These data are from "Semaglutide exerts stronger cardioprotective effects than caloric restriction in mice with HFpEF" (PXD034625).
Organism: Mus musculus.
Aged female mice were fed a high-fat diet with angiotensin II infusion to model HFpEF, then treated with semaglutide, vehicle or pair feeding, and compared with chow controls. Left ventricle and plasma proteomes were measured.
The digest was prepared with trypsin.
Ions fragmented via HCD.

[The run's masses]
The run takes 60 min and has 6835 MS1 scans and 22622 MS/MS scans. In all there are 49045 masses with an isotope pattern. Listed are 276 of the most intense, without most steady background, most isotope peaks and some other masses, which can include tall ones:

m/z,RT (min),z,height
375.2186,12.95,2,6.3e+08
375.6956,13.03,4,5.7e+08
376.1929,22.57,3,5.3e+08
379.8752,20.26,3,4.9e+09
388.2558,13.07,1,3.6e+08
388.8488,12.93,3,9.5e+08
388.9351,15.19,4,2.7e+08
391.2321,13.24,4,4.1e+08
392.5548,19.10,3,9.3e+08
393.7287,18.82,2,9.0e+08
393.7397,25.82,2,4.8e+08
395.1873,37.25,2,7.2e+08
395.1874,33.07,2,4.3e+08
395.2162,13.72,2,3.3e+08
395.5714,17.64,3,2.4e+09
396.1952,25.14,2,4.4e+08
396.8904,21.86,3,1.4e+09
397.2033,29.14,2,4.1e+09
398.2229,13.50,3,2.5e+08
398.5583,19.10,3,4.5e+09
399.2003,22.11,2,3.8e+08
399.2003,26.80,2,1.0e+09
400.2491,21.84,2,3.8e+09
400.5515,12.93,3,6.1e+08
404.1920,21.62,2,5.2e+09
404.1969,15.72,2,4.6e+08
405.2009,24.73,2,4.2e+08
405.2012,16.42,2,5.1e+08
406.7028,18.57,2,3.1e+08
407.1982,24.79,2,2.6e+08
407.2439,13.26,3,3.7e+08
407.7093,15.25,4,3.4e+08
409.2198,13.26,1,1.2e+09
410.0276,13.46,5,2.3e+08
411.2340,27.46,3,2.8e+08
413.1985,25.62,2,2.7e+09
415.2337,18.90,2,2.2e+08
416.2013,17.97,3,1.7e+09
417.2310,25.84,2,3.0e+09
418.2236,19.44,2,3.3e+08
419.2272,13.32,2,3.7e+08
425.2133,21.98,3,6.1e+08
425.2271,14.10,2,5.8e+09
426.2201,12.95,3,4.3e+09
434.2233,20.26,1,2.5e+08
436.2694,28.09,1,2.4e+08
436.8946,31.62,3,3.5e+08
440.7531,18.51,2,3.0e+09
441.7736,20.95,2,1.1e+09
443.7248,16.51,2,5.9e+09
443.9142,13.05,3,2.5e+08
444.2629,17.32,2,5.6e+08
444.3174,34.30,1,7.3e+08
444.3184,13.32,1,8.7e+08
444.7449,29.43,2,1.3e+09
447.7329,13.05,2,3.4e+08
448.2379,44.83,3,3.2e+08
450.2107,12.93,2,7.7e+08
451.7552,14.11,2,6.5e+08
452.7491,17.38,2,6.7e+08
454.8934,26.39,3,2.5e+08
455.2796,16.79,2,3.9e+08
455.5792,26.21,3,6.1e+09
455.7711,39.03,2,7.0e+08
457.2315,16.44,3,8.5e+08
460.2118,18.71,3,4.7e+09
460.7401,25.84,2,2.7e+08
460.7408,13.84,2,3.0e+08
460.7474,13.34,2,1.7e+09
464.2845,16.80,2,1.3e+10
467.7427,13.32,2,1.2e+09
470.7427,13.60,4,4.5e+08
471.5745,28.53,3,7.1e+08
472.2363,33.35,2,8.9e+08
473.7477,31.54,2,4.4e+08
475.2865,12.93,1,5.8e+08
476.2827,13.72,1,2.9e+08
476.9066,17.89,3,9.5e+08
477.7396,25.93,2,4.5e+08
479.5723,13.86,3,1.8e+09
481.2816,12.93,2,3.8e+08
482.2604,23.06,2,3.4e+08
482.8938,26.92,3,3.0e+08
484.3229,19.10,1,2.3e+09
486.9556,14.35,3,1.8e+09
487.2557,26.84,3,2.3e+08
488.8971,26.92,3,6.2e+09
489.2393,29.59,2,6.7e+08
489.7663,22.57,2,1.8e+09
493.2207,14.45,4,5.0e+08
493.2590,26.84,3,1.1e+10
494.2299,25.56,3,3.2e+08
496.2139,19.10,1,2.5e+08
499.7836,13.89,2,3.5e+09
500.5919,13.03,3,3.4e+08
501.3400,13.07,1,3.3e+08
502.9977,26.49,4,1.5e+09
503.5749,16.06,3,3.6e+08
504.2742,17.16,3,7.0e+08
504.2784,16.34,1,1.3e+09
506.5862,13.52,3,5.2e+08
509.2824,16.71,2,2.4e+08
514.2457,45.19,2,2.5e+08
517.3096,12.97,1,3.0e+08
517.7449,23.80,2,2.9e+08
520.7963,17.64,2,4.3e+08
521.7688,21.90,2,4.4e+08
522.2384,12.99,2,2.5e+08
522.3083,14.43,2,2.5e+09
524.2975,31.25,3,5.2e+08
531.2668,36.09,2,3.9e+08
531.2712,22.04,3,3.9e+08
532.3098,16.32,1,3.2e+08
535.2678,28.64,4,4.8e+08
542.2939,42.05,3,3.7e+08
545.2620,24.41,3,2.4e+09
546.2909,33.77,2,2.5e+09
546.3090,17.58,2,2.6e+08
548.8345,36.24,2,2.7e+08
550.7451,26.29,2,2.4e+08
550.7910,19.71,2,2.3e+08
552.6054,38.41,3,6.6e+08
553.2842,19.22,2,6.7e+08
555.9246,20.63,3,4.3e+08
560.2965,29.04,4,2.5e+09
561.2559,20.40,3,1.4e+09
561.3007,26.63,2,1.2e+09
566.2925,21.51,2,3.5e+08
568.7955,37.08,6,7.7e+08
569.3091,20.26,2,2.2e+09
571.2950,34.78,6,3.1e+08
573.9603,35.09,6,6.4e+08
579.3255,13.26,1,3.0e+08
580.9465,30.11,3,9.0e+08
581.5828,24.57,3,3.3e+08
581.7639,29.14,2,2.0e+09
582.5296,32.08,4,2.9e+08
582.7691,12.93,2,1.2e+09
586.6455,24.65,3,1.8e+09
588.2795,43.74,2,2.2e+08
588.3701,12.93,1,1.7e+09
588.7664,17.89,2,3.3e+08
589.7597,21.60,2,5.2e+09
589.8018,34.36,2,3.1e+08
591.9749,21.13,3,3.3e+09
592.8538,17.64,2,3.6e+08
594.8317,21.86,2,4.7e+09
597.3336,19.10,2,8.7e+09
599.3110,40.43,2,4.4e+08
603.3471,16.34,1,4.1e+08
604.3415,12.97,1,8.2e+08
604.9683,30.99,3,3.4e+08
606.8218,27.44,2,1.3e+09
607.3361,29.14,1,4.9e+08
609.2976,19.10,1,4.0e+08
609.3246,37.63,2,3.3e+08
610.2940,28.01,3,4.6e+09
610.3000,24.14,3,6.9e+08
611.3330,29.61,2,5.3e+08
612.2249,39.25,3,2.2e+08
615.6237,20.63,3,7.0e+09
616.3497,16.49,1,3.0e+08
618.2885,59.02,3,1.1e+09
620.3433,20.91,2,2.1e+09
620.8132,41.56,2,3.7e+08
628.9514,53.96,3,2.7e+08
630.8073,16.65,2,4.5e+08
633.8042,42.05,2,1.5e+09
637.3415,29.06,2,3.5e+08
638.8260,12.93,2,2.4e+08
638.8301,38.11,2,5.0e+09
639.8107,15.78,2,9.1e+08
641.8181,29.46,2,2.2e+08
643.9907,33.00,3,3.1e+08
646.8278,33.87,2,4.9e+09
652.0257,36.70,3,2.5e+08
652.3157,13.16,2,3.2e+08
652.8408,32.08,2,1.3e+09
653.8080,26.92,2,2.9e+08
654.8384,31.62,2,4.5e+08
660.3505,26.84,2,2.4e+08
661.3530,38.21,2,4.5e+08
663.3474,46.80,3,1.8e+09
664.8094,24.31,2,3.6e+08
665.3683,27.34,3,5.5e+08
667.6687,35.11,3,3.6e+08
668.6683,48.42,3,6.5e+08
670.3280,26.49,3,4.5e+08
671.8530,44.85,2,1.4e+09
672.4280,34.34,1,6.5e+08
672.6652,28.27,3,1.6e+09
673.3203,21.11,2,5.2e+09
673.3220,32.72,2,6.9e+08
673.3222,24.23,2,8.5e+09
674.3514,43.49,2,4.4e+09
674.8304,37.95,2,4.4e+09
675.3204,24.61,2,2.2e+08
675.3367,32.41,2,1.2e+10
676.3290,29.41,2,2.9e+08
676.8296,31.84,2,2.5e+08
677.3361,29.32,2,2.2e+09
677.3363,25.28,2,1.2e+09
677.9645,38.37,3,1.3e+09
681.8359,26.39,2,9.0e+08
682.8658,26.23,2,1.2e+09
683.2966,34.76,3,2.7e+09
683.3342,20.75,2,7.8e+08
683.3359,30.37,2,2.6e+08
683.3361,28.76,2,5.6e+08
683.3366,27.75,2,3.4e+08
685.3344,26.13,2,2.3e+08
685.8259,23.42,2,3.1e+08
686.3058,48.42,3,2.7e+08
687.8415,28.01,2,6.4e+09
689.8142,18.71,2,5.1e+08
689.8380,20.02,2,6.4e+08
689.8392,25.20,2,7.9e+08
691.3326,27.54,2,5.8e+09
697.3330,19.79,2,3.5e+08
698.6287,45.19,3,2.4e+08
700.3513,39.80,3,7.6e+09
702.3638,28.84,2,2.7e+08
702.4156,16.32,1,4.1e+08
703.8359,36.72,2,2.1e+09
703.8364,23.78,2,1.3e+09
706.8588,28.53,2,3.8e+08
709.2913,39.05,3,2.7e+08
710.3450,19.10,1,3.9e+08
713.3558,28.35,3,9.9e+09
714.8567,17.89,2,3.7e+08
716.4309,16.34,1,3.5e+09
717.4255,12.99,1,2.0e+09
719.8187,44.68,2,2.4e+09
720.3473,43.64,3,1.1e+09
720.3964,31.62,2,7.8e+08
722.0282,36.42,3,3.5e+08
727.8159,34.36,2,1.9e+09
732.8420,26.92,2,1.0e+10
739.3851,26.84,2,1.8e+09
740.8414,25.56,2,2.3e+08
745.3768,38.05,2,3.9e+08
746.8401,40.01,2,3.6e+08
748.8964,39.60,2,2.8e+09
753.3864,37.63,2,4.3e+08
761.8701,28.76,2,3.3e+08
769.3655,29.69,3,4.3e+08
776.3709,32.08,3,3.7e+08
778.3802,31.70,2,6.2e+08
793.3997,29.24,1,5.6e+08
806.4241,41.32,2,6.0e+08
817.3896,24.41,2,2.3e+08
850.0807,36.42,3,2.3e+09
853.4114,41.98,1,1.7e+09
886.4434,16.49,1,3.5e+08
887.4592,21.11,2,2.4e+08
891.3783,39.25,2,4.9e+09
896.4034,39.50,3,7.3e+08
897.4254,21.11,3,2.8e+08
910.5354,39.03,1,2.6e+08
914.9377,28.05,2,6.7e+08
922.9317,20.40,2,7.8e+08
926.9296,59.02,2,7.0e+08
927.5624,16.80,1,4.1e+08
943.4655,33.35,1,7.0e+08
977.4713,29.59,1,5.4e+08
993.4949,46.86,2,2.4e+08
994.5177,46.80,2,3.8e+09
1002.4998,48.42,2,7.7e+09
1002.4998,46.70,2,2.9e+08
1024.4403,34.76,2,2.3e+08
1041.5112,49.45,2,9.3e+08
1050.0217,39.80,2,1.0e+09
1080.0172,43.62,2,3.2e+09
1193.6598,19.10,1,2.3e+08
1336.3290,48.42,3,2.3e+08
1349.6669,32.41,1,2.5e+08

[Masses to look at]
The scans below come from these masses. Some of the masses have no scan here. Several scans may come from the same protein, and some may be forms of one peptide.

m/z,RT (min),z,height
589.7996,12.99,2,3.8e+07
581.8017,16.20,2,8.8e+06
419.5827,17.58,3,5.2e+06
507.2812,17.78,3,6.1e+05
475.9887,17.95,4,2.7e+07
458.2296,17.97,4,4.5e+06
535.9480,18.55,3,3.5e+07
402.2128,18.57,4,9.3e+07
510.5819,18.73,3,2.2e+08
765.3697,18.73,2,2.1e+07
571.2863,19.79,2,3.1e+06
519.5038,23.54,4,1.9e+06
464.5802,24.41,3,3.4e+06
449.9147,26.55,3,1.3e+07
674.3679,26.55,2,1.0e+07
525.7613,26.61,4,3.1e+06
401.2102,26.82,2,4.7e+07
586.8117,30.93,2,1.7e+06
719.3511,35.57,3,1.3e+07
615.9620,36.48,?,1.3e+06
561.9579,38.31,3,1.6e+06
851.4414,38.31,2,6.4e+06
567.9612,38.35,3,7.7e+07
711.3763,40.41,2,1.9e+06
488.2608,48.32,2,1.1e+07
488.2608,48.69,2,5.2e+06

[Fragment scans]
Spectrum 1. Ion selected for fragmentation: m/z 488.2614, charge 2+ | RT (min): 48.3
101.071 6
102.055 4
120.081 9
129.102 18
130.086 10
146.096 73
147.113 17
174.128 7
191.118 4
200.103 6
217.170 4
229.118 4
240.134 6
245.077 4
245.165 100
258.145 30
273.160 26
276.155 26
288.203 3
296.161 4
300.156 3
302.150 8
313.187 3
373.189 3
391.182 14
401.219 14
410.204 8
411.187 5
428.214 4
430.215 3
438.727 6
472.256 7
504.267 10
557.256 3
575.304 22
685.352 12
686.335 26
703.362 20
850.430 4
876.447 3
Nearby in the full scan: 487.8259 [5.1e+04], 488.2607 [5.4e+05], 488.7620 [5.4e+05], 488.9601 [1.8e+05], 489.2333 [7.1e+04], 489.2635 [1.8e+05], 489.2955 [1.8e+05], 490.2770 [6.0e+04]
Putative peptide: (+26)-VFQALDEK - more likely than not, 80%
Protein: Complement C5 (C5, P06684), if the peptide is right
Ions assigned: 101.07 [immonium Q] | 102.06 [immonium E] | 120.08 [immonium F] | 129.10 [y1-H2O] | 130.09 [y1-NH3] | 147.11 [y1] | 200.10 [QA internal] | 229.12 [LD internal] | 245.08 [DE internal] | 245.17 [a2] | 258.15 [y2-H2O] | 273.16 [b2] | 276.16 [y2] | 300.16 [ALD internal] | 313.19 [QAL internal] | 391.18 [y3] | 401.22 [b3] | 428.21 [QALD internal] | 472.26 [b4] | 504.27 [y4] | 575.30 [y5] | 685.35 [y6-H2O] | 686.34 [y6-NH3] | 703.36 [y6] | 850.43 [y7]

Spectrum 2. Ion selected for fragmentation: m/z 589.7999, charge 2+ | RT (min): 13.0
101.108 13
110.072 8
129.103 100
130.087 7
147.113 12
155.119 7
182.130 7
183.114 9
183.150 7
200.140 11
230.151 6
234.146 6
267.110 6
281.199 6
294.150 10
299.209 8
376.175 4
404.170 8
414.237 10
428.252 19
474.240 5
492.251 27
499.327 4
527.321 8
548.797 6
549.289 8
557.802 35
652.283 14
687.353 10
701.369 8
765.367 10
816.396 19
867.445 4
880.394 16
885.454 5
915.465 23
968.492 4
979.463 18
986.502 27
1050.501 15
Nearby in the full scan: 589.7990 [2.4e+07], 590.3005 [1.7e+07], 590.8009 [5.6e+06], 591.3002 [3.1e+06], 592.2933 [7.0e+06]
Putative peptide: KAVDIC(cam)PTM(ox)K - almost certain, 99%
Protein: Complement C5 (C5, P06684)
Ions assigned: 101.11 [a1] | 129.10 [y1-H2O] | 130.09 [y1-NH3] | 147.11 [y1] | 182.13 [b2-H2O] | 183.11 [b2-NH3] | 200.14 [b2] | 230.15 [y2-CH4SO] | 281.20 [b3-H2O] | 294.15 [y2] | 299.21 [b3] | 414.24 [b4] | 428.25 [y4-CH4SO] | 474.24 [y4-H2O] | 492.25 [y4] | 499.33 [a5] | 527.32 [b5] | 557.80 [parent-CH4SO(2+)] | 652.28 [y5] | 687.35 [b6] | 701.37 [y6-CH4SO] | 765.37 [y6] | 816.40 [y7-CH4SO] | 867.45 [b8-H2O] | 880.39 [y7] | 885.45 [b8] | 915.47 [y8-CH4SO] | 968.49 [b9-CH4SO] | 979.46 [y8] | 986.50 [y9-CH4SO] | 1050.50 [y9]

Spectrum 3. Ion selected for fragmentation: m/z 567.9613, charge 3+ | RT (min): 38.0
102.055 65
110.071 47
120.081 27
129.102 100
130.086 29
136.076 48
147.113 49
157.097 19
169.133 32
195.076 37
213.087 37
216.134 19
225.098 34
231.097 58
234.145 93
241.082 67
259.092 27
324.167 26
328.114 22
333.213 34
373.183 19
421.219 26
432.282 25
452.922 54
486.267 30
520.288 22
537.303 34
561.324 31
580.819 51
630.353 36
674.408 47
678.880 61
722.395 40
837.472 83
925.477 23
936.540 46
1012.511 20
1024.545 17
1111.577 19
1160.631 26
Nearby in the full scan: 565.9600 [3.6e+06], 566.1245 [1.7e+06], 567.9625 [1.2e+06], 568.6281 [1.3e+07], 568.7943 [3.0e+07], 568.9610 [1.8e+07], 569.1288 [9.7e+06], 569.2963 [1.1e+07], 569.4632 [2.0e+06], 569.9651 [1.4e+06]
Putative peptide: EESPVSHVYLEVVSK - almost certain, 99%
Protein: Complement C5 (C5, P06684)
Ions assigned: 102.06 [a1] | 110.07 [immonium H] | 129.10 [y1-H2O] | 130.09 [y1-NH3] | 136.08 [immonium Y] | 147.11 [y1] | 216.13 [y2-H2O] | 225.10 [SH internal] | 231.10 [a2] | 234.15 [y2] | 241.08 [b2-H2O] | 259.09 [b2] | 324.17 [VSH internal] | 328.11 [b3-H2O] | 333.21 [y3] | 421.22 [PVSH internal] | 432.28 [y4] | 452.92 [y12(3+)] | 520.29 [PVSHV internal] | 537.30 [y9(2+)] | 561.32 [y5] | 580.82 [y10(2+)] | 630.35 [y11(2+)] | 674.41 [y6] | 678.88 [y12(2+)] | 722.40 [y13(2+)] | 837.47 [y7] | 936.54 [y8] | 1160.63 [y10]

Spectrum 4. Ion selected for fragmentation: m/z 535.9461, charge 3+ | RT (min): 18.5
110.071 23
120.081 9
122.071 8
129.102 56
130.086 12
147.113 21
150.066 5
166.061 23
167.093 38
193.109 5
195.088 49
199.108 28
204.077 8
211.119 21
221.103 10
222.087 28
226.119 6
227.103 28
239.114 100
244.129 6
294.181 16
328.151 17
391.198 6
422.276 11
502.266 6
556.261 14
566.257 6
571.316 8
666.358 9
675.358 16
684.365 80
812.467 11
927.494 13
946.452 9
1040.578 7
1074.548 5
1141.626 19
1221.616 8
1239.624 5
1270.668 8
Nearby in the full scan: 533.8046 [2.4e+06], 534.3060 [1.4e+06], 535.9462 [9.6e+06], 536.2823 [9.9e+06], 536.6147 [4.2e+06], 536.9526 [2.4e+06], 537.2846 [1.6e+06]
Putative peptide: THPETLDKFDKFK - almost certain, 99%
Protein: Myoglobin (Mb, P04247)
Ions assigned: 110.07 [immonium H] | 120.08 [immonium F] | 129.10 [y1-H2O] | 130.09 [y1-NH3] | 147.11 [y1] | 199.11 [PE-CO internal] | 211.12 [a2] | 221.10 [b2-H2O] | 227.10 [PE internal] | 239.11 [b2] | 244.13 [DK internal] | 294.18 [y2] | 328.15 [PET internal] | 391.20 [DKF internal] | 422.28 [y3] | 502.27 [y12(3+)] | 556.26 [PETLD internal] | 566.26 [b5] | 571.32 [y9(2+)] | 666.36 [y5-H2O] | 675.36 [y11-H2O(2+)] | 684.37 [y5] | 812.47 [y6] | 927.49 [y7] | 1040.58 [y8] | 1141.63 [y9] | 1270.67 [y10]

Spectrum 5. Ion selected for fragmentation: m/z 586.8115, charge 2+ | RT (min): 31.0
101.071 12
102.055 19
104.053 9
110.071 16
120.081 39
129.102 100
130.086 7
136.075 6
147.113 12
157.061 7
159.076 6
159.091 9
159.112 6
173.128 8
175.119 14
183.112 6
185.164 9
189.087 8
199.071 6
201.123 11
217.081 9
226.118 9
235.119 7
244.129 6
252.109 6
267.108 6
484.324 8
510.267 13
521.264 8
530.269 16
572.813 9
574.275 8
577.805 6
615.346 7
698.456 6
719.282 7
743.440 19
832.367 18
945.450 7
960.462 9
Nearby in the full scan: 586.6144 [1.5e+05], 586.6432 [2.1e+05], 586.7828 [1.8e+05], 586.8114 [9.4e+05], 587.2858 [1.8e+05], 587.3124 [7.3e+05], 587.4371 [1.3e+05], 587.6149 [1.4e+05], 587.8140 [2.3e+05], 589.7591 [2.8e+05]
Putative peptide: VLSGEDKSN(-nh3)IK - less likely, 35%
Protein: Hemoglobin subunit alpha (Hba, P01942) (or a close relative), if the peptide is right
Ions assigned: 102.06 [immonium E] | 129.10 [y1-H2O] | 130.09 [y1-NH3] | 147.11 [y1] | 185.16 [a2] | 577.81 [parent-H2O(2+)] | 960.46 [y9]

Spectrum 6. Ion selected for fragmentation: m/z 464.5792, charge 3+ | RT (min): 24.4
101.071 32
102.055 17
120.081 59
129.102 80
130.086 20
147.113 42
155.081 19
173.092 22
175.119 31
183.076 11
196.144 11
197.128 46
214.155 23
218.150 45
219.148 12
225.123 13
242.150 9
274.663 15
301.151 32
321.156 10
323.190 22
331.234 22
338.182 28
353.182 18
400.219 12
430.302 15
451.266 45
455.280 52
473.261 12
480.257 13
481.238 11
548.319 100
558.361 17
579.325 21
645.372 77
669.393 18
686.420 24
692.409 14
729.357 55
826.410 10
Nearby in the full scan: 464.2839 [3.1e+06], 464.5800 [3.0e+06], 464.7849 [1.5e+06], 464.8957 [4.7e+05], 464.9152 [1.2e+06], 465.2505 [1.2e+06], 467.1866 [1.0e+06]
Putative peptide: EAFVKGDPPIYR - highly likely, 90%
Protein: Complement C5 (C5, P06684)
Ions assigned: 102.06 [a1] | 120.08 [immonium F] | 173.09 [a2] | 175.12 [y1] | 183.08 [b2-H2O] | 274.66 [y4(2+)] | 301.15 [KGD internal] | 321.16 [y2-NH3] | 323.19 [y5(2+)] | 338.18 [y2] | 400.22 [VKGD internal] | 451.27 [y3] | 473.26 [y8(2+)] | 548.32 [y4] | 645.37 [y5] | 729.36 [b7-H2O] | 826.41 [b8-H2O]
Another precursor seems to contribute: QLQQVIAK, 2+, precursor 464.28. Ions: 147.11 [y1] | 218.15 [y2] | 242.15 [b2] | 331.23 [y3] | 430.30 [y4] | 558.36 [y5] | 686.42 [y6]

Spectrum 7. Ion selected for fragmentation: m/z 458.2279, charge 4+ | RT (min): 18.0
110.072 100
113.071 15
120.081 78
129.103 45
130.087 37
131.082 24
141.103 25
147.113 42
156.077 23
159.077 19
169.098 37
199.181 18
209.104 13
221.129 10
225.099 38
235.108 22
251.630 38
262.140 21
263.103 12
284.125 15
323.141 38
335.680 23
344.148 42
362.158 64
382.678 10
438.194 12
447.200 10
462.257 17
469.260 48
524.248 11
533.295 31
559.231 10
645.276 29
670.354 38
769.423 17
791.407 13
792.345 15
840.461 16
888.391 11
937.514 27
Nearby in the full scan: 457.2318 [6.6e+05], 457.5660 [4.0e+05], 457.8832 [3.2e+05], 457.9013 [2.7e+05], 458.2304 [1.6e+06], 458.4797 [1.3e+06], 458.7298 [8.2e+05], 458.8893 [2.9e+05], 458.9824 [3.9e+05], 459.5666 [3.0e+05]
Putative peptide: SHHPADFTPAVHASLDK - almost certain, 99%
Protein: Hemoglobin subunit alpha (Hba, P01942) (or a close relative)
Ions assigned: 110.07 [immonium H] | 120.08 [immonium F] | 129.10 [y1-H2O] | 130.09 [y1-NH3] | 131.08 [AS-CO internal] | 141.10 [PA-CO internal] | 147.11 [y1] | 159.08 [AS internal] | 169.10 [PA internal] | 209.10 [HA internal] | 225.10 [b2] | 235.11 [DF-CO internal] | 262.14 [y2] | 263.10 [DF internal] | 284.13 [PAD internal] | 323.14 [b6(2+)] | 335.68 [y6(2+)] | 344.15 [b3-H2O] | 362.16 [b3] | 438.19 [b8-H2O(2+)] | 447.20 [b8(2+)] | 462.26 [y4] | 469.26 [y9(2+)] | 533.30 [y5] | 645.28 [b6] | 670.35 [y6] | 769.42 [y7] | 792.35 [b7] | 840.46 [y8] | 937.51 [y9]

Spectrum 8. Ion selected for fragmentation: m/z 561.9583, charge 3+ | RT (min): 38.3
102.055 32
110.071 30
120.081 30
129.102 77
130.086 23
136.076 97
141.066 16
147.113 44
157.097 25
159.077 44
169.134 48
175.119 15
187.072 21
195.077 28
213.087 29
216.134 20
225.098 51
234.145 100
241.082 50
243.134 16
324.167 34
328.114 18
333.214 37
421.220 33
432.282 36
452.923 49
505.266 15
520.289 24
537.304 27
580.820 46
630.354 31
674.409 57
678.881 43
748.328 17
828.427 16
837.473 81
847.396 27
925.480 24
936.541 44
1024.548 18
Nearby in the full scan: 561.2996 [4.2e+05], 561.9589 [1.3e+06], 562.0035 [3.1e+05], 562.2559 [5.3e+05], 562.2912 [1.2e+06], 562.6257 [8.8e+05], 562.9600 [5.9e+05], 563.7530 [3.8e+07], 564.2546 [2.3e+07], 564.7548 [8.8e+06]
Putative peptide: EES(-h2o)PVSHVYLEVVSK - less likely, 35%; or EE(-h2o)SPVSHVYLEVVSK - less likely, 25%; or E(-h2o)ESPVSHVYLEVVSK - less likely, 25%
Positional isomers that this scan does not fully resolve.
Protein: Complement C5 (C5, P06684)
Ions assigned (best match): 102.06 [a1] | 110.07 [immonium H] | 129.10 [y1-H2O] | 130.09 [y1-NH3] | 136.08 [immonium Y] | 147.11 [y1] | 216.13 [y2-H2O] | 225.10 [SH internal] | 234.15 [y2] | 241.08 [b2-H2O] | 243.13 [LE internal] | 324.17 [VSH internal] | 328.11 [b3] | 333.21 [y3] | 421.22 [PVSH internal] | 432.28 [y4] | 452.92 [y12(3+)] | 505.27 [VYLE internal] | 520.29 [PVSHV internal] | 537.30 [y9(2+)] | 580.82 [y10(2+)] | 630.35 [y11(2+)] | 674.41 [y6] | 678.88 [y12(2+)] | 748.33 [b7] | 837.47 [y7] | 847.40 [b8] | 936.54 [y8]

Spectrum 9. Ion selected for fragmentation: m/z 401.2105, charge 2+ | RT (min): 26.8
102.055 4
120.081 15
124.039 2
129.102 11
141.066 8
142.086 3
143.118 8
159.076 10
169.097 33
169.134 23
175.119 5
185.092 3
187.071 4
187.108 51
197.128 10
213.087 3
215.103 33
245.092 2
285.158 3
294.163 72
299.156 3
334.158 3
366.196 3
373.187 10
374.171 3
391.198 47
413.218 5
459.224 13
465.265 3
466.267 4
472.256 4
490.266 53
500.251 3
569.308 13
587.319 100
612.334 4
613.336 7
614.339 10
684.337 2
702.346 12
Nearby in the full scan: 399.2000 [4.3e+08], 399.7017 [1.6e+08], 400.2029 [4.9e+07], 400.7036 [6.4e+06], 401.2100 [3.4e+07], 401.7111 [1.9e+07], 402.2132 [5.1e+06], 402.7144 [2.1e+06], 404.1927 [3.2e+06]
Putative peptide: VDPVN(-nh3)FK - more likely than not, 75%
Protein: Hemoglobin subunit alpha (Hba, P01942) (or a close relative), if the peptide is right
Ions assigned: 120.08 [immonium F] | 129.10 [y1-H2O] | 169.13 [PV-CO internal] | 185.09 [DP-CO internal] | 187.11 [a2] | 197.13 [PV internal] | 213.09 [DP internal] | 215.10 [b2] | 245.09 [N(-nh3)F internal] | 294.16 [y5(2+)] | 373.19 [y3-H2O] | 374.17 [y3-NH3] | 391.20 [y3] | 472.26 [y4-H2O] | 490.27 [y4] | 587.32 [y5] | 684.34 [y6-H2O] | 702.35 [y6]

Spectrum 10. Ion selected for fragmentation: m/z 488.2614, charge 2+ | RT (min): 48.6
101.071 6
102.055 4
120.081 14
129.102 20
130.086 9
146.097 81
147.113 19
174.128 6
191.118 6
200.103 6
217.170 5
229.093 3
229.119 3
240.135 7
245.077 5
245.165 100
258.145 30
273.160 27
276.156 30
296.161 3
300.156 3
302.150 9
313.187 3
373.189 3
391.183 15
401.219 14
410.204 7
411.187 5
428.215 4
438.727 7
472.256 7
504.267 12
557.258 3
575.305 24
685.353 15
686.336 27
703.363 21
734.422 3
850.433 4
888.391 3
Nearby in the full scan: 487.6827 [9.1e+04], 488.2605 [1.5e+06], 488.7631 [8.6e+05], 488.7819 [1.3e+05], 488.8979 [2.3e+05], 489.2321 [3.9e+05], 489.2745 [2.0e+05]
Putative peptide: (+26)-VFQALDEK - highly likely, 90%
Protein: Complement C5 (C5, P06684)
Ions assigned: 101.07 [immonium Q] | 102.06 [immonium E] | 120.08 [immonium F] | 129.10 [y1-H2O] | 130.09 [y1-NH3] | 147.11 [y1] | 200.10 [QA internal] | 229.12 [LD internal] | 245.08 [DE internal] | 245.17 [a2] | 258.15 [y2-H2O] | 273.16 [b2] | 276.16 [y2] | 300.16 [ALD internal] | 313.19 [QAL internal] | 391.18 [y3] | 401.22 [b3] | 428.22 [QALD internal] | 472.26 [b4] | 504.27 [y4] | 575.31 [y5] | 685.35 [y6-H2O] | 686.34 [y6-NH3] | 703.36 [y6] | 850.43 [y7]

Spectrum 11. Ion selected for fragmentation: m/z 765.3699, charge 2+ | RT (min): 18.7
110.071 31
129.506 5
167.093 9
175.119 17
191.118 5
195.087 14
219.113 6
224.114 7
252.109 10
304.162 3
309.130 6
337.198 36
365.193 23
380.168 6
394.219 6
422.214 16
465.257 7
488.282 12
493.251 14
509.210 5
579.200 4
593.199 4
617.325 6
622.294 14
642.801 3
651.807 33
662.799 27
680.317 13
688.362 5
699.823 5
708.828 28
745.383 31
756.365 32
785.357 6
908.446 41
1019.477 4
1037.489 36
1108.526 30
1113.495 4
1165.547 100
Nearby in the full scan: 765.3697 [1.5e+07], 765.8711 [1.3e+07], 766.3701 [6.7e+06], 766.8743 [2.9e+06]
Putative peptide: IGGHGAEYGAEALER - almost certain, 99%
Protein: Hemoglobin subunit alpha (Hba, P01942) (or a close relative)
Ions assigned: 110.07 [immonium H] | 167.09 [GH-CO internal] | 175.12 [y1] | 195.09 [GH internal] | 252.11 [GGH internal] | 304.16 [y2] | 309.13 [GGHG internal] | 337.20 [a4] | 365.19 [b4] | 394.22 [a5] | 422.21 [b5] | 465.26 [a6] | 488.28 [y4] | 493.25 [b6] | 617.33 [y5] | 622.29 [b7] | 642.80 [y12-H2O(2+)] | 651.81 [y12(2+)] | 680.32 [y13(2+)] | 688.36 [y6] | 699.82 [y14-H2O(2+)] | 708.83 [y14(2+)] | 745.38 [y7] | 756.37 [parent-H2O(2+)] | 785.36 [b8] | 908.45 [y8] | 1019.48 [y9-H2O] | 1037.49 [y9] | 1108.53 [y10] | 1113.50 [b12] | 1165.55 [y11]

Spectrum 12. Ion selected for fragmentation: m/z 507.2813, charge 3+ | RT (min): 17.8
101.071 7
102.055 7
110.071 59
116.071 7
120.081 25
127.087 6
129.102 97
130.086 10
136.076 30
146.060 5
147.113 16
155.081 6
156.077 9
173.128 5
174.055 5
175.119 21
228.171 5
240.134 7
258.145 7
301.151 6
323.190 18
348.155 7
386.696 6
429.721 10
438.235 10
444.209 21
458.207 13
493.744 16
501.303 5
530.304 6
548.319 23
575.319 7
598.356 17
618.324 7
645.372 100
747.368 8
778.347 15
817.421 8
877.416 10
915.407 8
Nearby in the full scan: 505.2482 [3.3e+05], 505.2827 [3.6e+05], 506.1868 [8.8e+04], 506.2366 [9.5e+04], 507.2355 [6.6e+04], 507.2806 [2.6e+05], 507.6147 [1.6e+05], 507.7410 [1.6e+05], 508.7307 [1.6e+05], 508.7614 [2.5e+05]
Compared with scan 6, the neutral mass is about 128.11 Da heavier. Recurring here: scan 6's y1, y4, y5 and y5(2+).
Putative peptide: KEAFVKGDPPIYR - almost certain, 99%
Protein: Complement C5 (C5, P06684)
Ions assigned: 102.06 [immonium E] | 120.08 [immonium F] | 136.08 [immonium Y] | 175.12 [y1] | 228.17 [VK internal] | 240.13 [b2-H2O] | 258.15 [b2] | 301.15 [KGD internal] | 323.19 [y5(2+)] | 348.16 [EAF internal] | 429.72 [b8-NH3(2+)] | 438.24 [b8(2+)] | 548.32 [y4] | 575.32 [b5] | 645.37 [y5] | 817.42 [y7]

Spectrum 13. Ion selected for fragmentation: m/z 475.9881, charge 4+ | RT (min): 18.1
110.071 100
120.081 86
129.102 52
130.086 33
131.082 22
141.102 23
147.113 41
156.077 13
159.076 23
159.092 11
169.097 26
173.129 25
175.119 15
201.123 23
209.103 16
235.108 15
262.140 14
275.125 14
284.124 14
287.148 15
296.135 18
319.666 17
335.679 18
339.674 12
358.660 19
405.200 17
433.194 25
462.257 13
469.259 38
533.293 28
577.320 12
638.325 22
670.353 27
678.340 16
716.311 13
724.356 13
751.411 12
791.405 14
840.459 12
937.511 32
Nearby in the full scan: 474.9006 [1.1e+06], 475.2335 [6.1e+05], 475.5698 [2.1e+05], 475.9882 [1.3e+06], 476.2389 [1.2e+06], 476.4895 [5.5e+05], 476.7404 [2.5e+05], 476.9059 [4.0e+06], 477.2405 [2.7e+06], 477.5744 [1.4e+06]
Against scan 7, the neutral mass is about 71.04 Da heavier. The two peak together, so the shorter may have broken off the longer in the ion source. The peaks in common include scan 7's y2, y4, y5, y6, y6(2+), y8, y9 and y9(2+). Shifted by that mass, divided by the ion's charge: scan 7's b2 to 296.14 (b3 here), b3 to 433.19 (b4 here), b6 to 716.31 (b7 here), b6(2+) to 358.66 (b7(2+) here).
Putative peptide: ASHHPADFTPAVHASLDK - almost certain, 99%
Protein: Hemoglobin subunit alpha (Hba, P01942) (or a close relative)
Ions assigned: 110.07 [immonium H] | 120.08 [immonium F] | 129.10 [y1-H2O] | 130.09 [y1-NH3] | 131.08 [a2] | 141.10 [PA-CO internal] | 147.11 [y1] | 159.08 [b2] | 169.10 [PA internal] | 173.13 [SL-CO internal] | 201.12 [SL internal] | 209.10 [HA internal] | 262.14 [y2] | 275.13 [HH internal] | 284.12 [PAD internal] | 296.14 [b3] | 335.68 [y6(2+)] | 358.66 [b7(2+)] | 405.20 [a4] | 433.19 [b4] | 462.26 [y4] | 469.26 [y9(2+)] | 533.29 [y5] | 670.35 [y6] | 716.31 [b7] | 751.41 [y7-H2O] | 840.46 [y8] | 937.51 [y9]

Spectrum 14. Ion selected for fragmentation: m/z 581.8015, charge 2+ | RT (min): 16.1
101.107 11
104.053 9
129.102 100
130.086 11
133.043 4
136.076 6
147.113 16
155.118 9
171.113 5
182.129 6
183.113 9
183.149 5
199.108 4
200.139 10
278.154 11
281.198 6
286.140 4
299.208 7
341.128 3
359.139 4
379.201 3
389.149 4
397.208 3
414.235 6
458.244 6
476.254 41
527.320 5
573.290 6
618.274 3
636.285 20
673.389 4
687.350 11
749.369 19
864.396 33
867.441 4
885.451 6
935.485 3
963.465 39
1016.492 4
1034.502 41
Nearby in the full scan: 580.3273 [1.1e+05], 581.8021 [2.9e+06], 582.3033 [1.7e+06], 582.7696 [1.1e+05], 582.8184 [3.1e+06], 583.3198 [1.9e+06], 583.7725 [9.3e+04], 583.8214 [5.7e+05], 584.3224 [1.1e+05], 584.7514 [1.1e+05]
Relative to scan 2, this peptide measures about 16.00 Da lighter. Shared peaks include scan 2's b2, b3, b4, b5, b6, b8 and y1. Moved by the same mass: scan 2's y2 to 278.15, y4 to 476.25, y5 to 636.29, y6 to 749.37, y7 to 864.40.
Putative peptide: KAVDIC(cam)PTMK - almost certain, 99%
Protein: Complement C5 (C5, P06684)
Ions assigned: 101.11 [a1] | 104.05 [immonium M] | 129.10 [y1-H2O] | 130.09 [y1-NH3] | 133.04 [immonium C(cam)] | 147.11 [y1] | 171.11 [AV internal] | 182.13 [b2-H2O] | 183.11 [b2-NH3] | 199.11 [PT internal] | 200.14 [b2] | 278.15 [y2] | 281.20 [b3-H2O] | 286.14 [AVD internal] | 299.21 [b3] | 341.13 [C(cam)PT-H2O internal] | 359.14 [C(cam)PT internal] | 379.20 [y3] | 389.15 [DIC(cam) internal] | 397.21 [b4-NH3] | 414.24 [b4] | 458.24 [y4-H2O] | 476.25 [y4] | 527.32 [b5] | 573.29 [parent-NH3(2+)] | 618.27 [y5-H2O] | 636.29 [y5] | 687.35 [b6] | 749.37 [y6] | 864.40 [y7] | 867.44 [b8-H2O] | 885.45 [b8] | 963.47 [y8] | 1016.49 [b9] | 1034.50 [y9]

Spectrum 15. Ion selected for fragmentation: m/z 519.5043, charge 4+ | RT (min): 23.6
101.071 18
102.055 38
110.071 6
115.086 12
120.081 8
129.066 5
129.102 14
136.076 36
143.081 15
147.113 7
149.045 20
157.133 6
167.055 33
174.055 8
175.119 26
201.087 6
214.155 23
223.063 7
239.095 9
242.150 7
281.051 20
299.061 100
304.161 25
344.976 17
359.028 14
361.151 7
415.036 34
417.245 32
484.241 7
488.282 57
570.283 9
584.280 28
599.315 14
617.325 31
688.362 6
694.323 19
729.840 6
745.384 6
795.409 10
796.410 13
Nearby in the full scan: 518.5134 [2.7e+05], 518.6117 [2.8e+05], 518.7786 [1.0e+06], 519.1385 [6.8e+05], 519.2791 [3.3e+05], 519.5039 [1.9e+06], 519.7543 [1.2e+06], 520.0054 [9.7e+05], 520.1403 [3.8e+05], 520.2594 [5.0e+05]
Compared with scan 11, this peptide measures about 545.26 Da heavier. Shared peaks include scan 11's y1, y2, y4, y5, y6 and y7.
Putative peptide: AAW(diox)GKIGGHGAEYGAEALER - highly likely, 85%
Protein: Hemoglobin subunit alpha (Hba, P01942) (or a close relative)
Ions assigned: 101.07 [GA-CO internal] | 102.06 [immonium E] | 110.07 [immonium H] | 115.09 [a2] | 129.07 [GA internal] | 136.08 [immonium Y] | 143.08 [b2] | 175.12 [y1] | 201.09 [AE internal] | 304.16 [y2] | 361.15 [b3] | 417.25 [y3] | 484.24 [b10(2+)] | 488.28 [y4] | 584.28 [b12(2+)] | 599.32 [y5-H2O] | 617.33 [y5] | 688.36 [y6] | 694.32 [b14(2+)] | 729.84 [b15(2+)] | 745.38 [y7]

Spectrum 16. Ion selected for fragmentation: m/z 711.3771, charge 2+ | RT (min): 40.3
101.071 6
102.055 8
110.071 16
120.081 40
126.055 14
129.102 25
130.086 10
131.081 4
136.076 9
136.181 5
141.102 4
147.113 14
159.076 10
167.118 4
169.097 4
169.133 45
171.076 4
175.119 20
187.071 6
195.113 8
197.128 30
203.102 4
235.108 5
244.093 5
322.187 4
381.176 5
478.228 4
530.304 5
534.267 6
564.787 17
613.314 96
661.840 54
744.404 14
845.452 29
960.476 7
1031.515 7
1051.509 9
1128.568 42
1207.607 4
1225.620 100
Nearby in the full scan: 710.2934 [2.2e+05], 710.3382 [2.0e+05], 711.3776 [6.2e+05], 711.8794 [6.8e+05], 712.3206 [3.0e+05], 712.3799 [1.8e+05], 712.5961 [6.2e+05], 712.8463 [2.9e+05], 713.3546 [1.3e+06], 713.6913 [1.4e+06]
Putative peptide: VPPPADTPLPFDR - almost certain, 99%
Protein: Complement C1q tumor necrosis factor-related protein 5 (C1qtnf5, Q8K479)
Ions assigned: 120.08 [immonium F] | 141.10 [PA-CO internal] | 159.08 [AD-CO internal] | 167.12 [PP-CO internal] | 169.10 [PA internal] | 169.13 [a2] | 175.12 [y1] | 187.07 [AD internal] | 195.11 [PP internal] | 197.13 [b2] | 381.18 [PPAD internal] | 478.23 [PPPAD internal] | 534.27 [y4] | 564.79 [y10(2+)] | 613.31 [y11(2+)] | 661.84 [y12(2+)] | 744.40 [y6] | 845.45 [y7] | 960.48 [y8] | 1031.52 [y9] | 1128.57 [y10] | 1207.61 [y11-H2O] | 1225.62 [y11]

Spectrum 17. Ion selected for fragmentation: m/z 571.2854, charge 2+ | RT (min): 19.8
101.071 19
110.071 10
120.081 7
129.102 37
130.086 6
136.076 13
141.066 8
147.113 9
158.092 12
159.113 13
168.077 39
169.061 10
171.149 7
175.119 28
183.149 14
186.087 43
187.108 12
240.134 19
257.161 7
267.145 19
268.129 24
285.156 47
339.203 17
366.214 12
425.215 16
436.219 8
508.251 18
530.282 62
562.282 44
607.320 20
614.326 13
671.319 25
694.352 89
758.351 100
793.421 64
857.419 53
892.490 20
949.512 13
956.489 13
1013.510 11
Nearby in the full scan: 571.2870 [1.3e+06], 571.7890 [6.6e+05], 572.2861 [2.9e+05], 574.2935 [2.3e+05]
Putative peptide: QGVVSVM(ox)SYR - almost certain, 99%
Protein: Complement C5 (C5, P06684)
Ions assigned: 101.07 [a1] | 136.08 [immonium Y] | 158.09 [a2] | 159.11 [VS-CO internal] | 168.08 [b2-H2O] | 169.06 [b2-NH3] | 175.12 [y1] | 186.09 [b2] | 187.11 [VS internal] | 257.16 [a3] | 267.15 [b3-H2O] | 268.13 [b3-NH3] | 285.16 [b3] | 366.21 [b4-H2O] | 425.22 [y3] | 508.25 [y4-CH4SO] | 562.28 [parent-H2O(2+)] | 607.32 [y5-CH4SO] | 671.32 [y5] | 694.35 [y6-CH4SO] | 758.35 [y6] | 793.42 [y7-CH4SO] | 857.42 [y7] | 892.49 [y8-CH4SO] | 949.51 [y9-CH4SO] | 956.49 [y8] | 1013.51 [y9]

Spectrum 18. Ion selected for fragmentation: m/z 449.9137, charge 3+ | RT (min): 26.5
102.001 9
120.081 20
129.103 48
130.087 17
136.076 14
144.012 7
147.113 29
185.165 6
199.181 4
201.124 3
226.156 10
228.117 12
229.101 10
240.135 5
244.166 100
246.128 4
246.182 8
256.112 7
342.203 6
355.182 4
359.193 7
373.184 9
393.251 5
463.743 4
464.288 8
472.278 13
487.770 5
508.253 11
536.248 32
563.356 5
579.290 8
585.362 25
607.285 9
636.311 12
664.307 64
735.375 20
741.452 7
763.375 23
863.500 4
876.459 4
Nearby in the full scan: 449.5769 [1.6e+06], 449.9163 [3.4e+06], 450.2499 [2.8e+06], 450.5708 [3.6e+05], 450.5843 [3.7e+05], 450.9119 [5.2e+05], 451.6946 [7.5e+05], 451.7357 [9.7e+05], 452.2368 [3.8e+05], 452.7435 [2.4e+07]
Putative peptide: RESYAGVILDPK - almost certain, 99%
Protein: Complement C5 (C5, P06684)
Ions assigned: 129.10 [y1-H2O] | 130.09 [y1-NH3] | 136.08 [immonium Y] | 147.11 [y1] | 226.16 [y2-H2O] | 244.17 [y2] | 342.20 [ILD internal] | 359.19 [y3] | 373.18 [b3] | 472.28 [y4] | 508.25 [a4] | 536.25 [b4] | 579.29 [a5] | 585.36 [y5] | 607.29 [b5] | 636.31 [a6] | 664.31 [b6] | 735.38 [a7] | 741.45 [y7] | 763.38 [b7] | 876.46 [b8]

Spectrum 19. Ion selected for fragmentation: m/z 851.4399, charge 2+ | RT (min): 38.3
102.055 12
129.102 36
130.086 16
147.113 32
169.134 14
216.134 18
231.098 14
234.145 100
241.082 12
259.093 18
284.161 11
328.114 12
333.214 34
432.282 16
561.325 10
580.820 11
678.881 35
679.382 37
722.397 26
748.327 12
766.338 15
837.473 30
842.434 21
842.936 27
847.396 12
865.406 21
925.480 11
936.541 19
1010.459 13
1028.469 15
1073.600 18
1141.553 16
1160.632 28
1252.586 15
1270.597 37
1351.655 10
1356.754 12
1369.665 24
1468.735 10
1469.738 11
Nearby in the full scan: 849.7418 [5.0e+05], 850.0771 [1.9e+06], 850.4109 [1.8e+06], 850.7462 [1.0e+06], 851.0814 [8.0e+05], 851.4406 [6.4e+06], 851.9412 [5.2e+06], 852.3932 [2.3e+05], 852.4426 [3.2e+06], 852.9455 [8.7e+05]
Same neutral mass as scan 3, at another charge and at about the same time. Recurring here: scan 3's y4, y5, y7, y8, y10, y10(2+), y12(2+) and y13(2+).
Putative peptide: EESPVSHVYLEVVSK - almost certain, 99%
Protein: Complement C5 (C5, P06684)
Ions assigned: 102.06 [a1] | 129.10 [y1-H2O] | 130.09 [y1-NH3] | 147.11 [y1] | 216.13 [y2-H2O] | 231.10 [a2] | 234.15 [y2] | 241.08 [b2-H2O] | 259.09 [b2] | 284.16 [SPV internal] | 328.11 [b3-H2O] | 333.21 [y3] | 432.28 [y4] | 561.33 [y5] | 580.82 [y10(2+)] | 678.88 [y12(2+)] | 679.38 [y12(2+) 13C] | 722.40 [y13(2+)] | 748.33 [b7-H2O] | 766.34 [b7] | 837.47 [y7] | 842.43 [parent-H2O(2+)] | 842.94 [parent-H2O(2+) 13C] | 847.40 [b8-H2O] | 865.41 [b8] | 936.54 [y8] | 1010.46 [b9-H2O] | 1028.47 [b9] | 1073.60 [y9] | 1141.55 [b10] | 1160.63 [y10] | 1252.59 [b11-H2O] | 1270.60 [b11] | 1351.66 [b12-H2O] | 1356.75 [y12] | 1369.67 [b12] | 1468.74 [b13] | 1469.74 [b13 13C]

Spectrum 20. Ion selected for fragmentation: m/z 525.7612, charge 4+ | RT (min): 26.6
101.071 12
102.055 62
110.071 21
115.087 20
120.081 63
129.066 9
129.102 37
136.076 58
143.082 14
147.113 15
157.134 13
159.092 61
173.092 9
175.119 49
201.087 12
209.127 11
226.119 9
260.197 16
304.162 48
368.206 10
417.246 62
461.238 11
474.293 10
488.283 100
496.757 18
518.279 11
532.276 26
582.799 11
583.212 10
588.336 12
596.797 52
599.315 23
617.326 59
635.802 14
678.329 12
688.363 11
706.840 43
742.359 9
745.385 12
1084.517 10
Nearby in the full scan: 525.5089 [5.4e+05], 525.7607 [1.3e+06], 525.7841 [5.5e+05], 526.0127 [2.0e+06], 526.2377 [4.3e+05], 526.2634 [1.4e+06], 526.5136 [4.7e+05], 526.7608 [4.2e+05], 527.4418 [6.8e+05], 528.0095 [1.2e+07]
Putative peptide: AAWGKIGGH(cam)GAEYGAEALER - less likely, 35%; or (cam)-AAWGKIGGHGAEYGAEALER - less likely, 20%; or AAWGK(cam)IGGHGAEYGAEALER - less likely, 20%
Positional isomers that this scan does not fully resolve.
Protein: Hemoglobin subunit alpha (Hba, P01942) (or a close relative), if the peptide is right
Ions assigned (best match): 101.07 [GA-CO internal] | 102.06 [immonium E] | 110.07 [immonium H] | 115.09 [a2] | 129.07 [GA internal] | 136.08 [immonium Y] | 143.08 [b2] | 159.09 [immonium W] | 173.09 [AE-CO internal] | 175.12 [y1] | 201.09 [AE internal] | 209.13 [y3(2+)] | 304.16 [y2] | 417.25 [y3] | 488.28 [y4] | 496.76 [b10(2+)] | 532.28 [b11(2+)] | 596.80 [b12(2+)] | 599.32 [y5-H2O] | 617.33 [y5] | 678.33 [b13(2+)] | 688.36 [y6] | 706.84 [b14(2+)] | 742.36 [b15(2+)] | 745.39 [y7]

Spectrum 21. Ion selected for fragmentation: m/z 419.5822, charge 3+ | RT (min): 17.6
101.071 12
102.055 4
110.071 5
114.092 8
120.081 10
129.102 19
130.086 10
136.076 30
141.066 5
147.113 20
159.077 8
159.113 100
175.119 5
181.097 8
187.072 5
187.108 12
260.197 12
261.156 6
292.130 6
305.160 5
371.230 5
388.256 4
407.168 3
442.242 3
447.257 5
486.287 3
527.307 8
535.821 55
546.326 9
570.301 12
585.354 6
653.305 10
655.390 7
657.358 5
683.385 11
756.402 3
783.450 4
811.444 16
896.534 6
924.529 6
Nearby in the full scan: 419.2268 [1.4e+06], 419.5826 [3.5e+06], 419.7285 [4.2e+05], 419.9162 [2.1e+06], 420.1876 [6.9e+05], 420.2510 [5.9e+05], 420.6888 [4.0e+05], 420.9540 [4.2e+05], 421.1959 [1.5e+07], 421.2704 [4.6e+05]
Putative peptide: SVVRGEQIQLK - almost certain, 99%
Protein: Complement C5 (C5, P06684)
Ions assigned: 101.07 [immonium Q] | 102.06 [immonium E] | 129.10 [y1-H2O] | 130.09 [y1-NH3] | 147.11 [y1] | 159.08 [GE-CO internal] | 159.11 [a2] | 187.07 [GE internal] | 187.11 [b2] | 260.20 [y2] | 371.23 [y3-NH3] | 388.26 [y3] | 442.24 [VRGE internal] | 486.29 [y8(2+)] | 527.31 [y9-NH3(2+)] | 535.82 [y9(2+)] | 585.35 [y10(2+)] | 756.40 [b7]

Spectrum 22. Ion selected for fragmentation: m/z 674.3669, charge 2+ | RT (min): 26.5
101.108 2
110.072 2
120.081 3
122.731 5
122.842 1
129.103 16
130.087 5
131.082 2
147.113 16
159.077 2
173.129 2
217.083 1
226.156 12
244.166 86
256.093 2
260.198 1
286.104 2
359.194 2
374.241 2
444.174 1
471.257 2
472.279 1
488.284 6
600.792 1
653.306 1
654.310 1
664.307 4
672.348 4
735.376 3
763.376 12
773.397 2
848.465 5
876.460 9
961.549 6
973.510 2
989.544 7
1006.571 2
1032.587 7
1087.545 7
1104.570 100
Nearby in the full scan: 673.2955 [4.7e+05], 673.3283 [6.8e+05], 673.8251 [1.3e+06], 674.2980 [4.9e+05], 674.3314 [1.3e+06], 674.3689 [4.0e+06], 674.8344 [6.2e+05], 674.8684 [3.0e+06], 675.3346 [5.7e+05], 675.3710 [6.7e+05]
Same neutral mass as scan 18, in a different charge state and at about the same time. Shared peaks include scan 18's b6, b7, b8, y1, y2, y3 and y4.
Putative peptide: RESYAGVILDPK - almost certain, 99%
Protein: Complement C5 (C5, P06684)
Ions assigned: 101.11 [immonium K] | 129.10 [y1-H2O] | 130.09 [y1-NH3] | 147.11 [y1] | 217.08 [ES internal] | 226.16 [y2-H2O] | 244.17 [y2] | 359.19 [y3] | 472.28 [y4] | 488.28 [y9(2+)] | 664.31 [b6] | 735.38 [a7] | 763.38 [b7] | 848.47 [a8] | 876.46 [b8] | 961.55 [a9] | 989.54 [b9] | 1087.55 [b10-NH3] | 1104.57 [b10]

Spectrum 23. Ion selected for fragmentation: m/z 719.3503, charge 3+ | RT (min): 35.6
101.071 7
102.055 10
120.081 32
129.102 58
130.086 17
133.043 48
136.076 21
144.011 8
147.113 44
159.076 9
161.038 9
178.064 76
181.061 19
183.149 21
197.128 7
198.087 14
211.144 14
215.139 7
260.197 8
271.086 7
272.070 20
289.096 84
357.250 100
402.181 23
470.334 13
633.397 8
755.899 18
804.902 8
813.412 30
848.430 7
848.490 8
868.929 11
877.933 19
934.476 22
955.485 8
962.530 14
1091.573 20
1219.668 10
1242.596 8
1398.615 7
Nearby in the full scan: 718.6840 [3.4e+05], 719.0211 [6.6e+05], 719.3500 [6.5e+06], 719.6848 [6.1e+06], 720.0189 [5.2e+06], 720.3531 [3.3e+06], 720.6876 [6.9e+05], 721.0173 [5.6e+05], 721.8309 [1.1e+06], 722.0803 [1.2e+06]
Putative peptide: C(cam)QLEN(deam)GSFKENSQYLPIK - almost certain, 99%
Protein: Complement C5 (C5, P06684)
Ions assigned: 101.07 [immonium Q] | 102.06 [immonium E] | 120.08 [immonium F] | 129.10 [y1-H2O] | 130.09 [y1-NH3] | 133.04 [a1] | 136.08 [immonium Y] | 147.11 [y1] | 183.15 [LP-CO internal] | 211.14 [LP internal] | 260.20 [y2] | 271.09 [b2-H2O] | 272.07 [b2-NH3] | 289.10 [b2] | 357.25 [y3] | 402.18 [b3] | 470.33 [y4] | 633.40 [y5] | 755.90 [y13(2+)] | 804.90 [y14-NH3(2+)] | 813.41 [y14(2+)] | 848.49 [y7] | 868.93 [y15-H2O(2+)] | 877.93 [y15(2+)] | 934.48 [y16(2+)] | 962.53 [y8] | 1091.57 [y9] | 1219.67 [y10]

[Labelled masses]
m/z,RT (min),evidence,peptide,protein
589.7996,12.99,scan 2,KAVDIC(cam)PTM(ox)K,C5
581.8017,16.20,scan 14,KAVDIC(cam)PTMK,C5
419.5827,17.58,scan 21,SVVRGEQIQLK,C5
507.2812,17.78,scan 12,KEAFVKGDPPIYR,C5
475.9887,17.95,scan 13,ASHHPADFTPAVHASLDK,Hba (or a close relative)
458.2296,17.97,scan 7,SHHPADFTPAVHASLDK,Hba (or a close relative)
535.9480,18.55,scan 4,THPETLDKFDKFK,Mb
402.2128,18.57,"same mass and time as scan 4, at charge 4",THPETLDKFDKFK,Mb
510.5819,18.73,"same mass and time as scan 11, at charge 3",IGGHGAEYGAEALER,Hba (or a close relative)
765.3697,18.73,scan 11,IGGHGAEYGAEALER,Hba (or a close relative)
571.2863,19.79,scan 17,QGVVSVM(ox)SYR,C5
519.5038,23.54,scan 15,AAW(diox)GKIGGHGAEYGAEALER,Hba (or a close relative)
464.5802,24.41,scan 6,EAFVKGDPPIYR,C5
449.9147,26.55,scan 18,RESYAGVILDPK,C5
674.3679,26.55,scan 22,RESYAGVILDPK,C5
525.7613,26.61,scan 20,AAWGKIGGH(cam)GAEYGAEALER (only a guess),"Hba (or a close relative), if the peptide is right"
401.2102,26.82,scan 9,VDPVN(-nh3)FK (uncertain),"Hba (or a close relative), if the peptide is right"
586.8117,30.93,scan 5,VLSGEDKSN(-nh3)IK (only a guess),"Hba (or a close relative), if the peptide is right"
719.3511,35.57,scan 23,C(cam)QLEN(deam)GSFKENSQYLPIK,C5
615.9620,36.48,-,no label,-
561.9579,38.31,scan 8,EES(-h2o)PVSHVYLEVVSK (site uncertain),C5
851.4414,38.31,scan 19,EESPVSHVYLEVVSK,C5
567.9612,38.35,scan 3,EESPVSHVYLEVVSK,C5
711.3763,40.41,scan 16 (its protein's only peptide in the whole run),VPPPADTPLPFDR,C1qtnf5 (rests on one peptide)
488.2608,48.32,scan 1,(+26)-VFQALDEK (uncertain),"C5, if the peptide is right"
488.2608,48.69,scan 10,(+26)-VFQALDEK,C5

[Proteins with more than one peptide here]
- Scans 2, 3, 6, 8, 10, 12, 14, 17, 18, 19, 21, 22 and 23: 9 peptides of Complement C5 (C5, P06684). These scans cover residues 95-109, 623-630, 836-846, 940-951, 1055-1064, 1115-1132, 1158-1167 and 1218-1230 of its 1680 residues. Scan 1 may belong here too.
- Scans 7, 11, 13 and 15: 4 peptides of Hemoglobin subunit alpha (Hba, P01942). These scans cover residues 13-32 and 111-128 of its 142 residues. Scans 5, 9 and 20 may belong here too.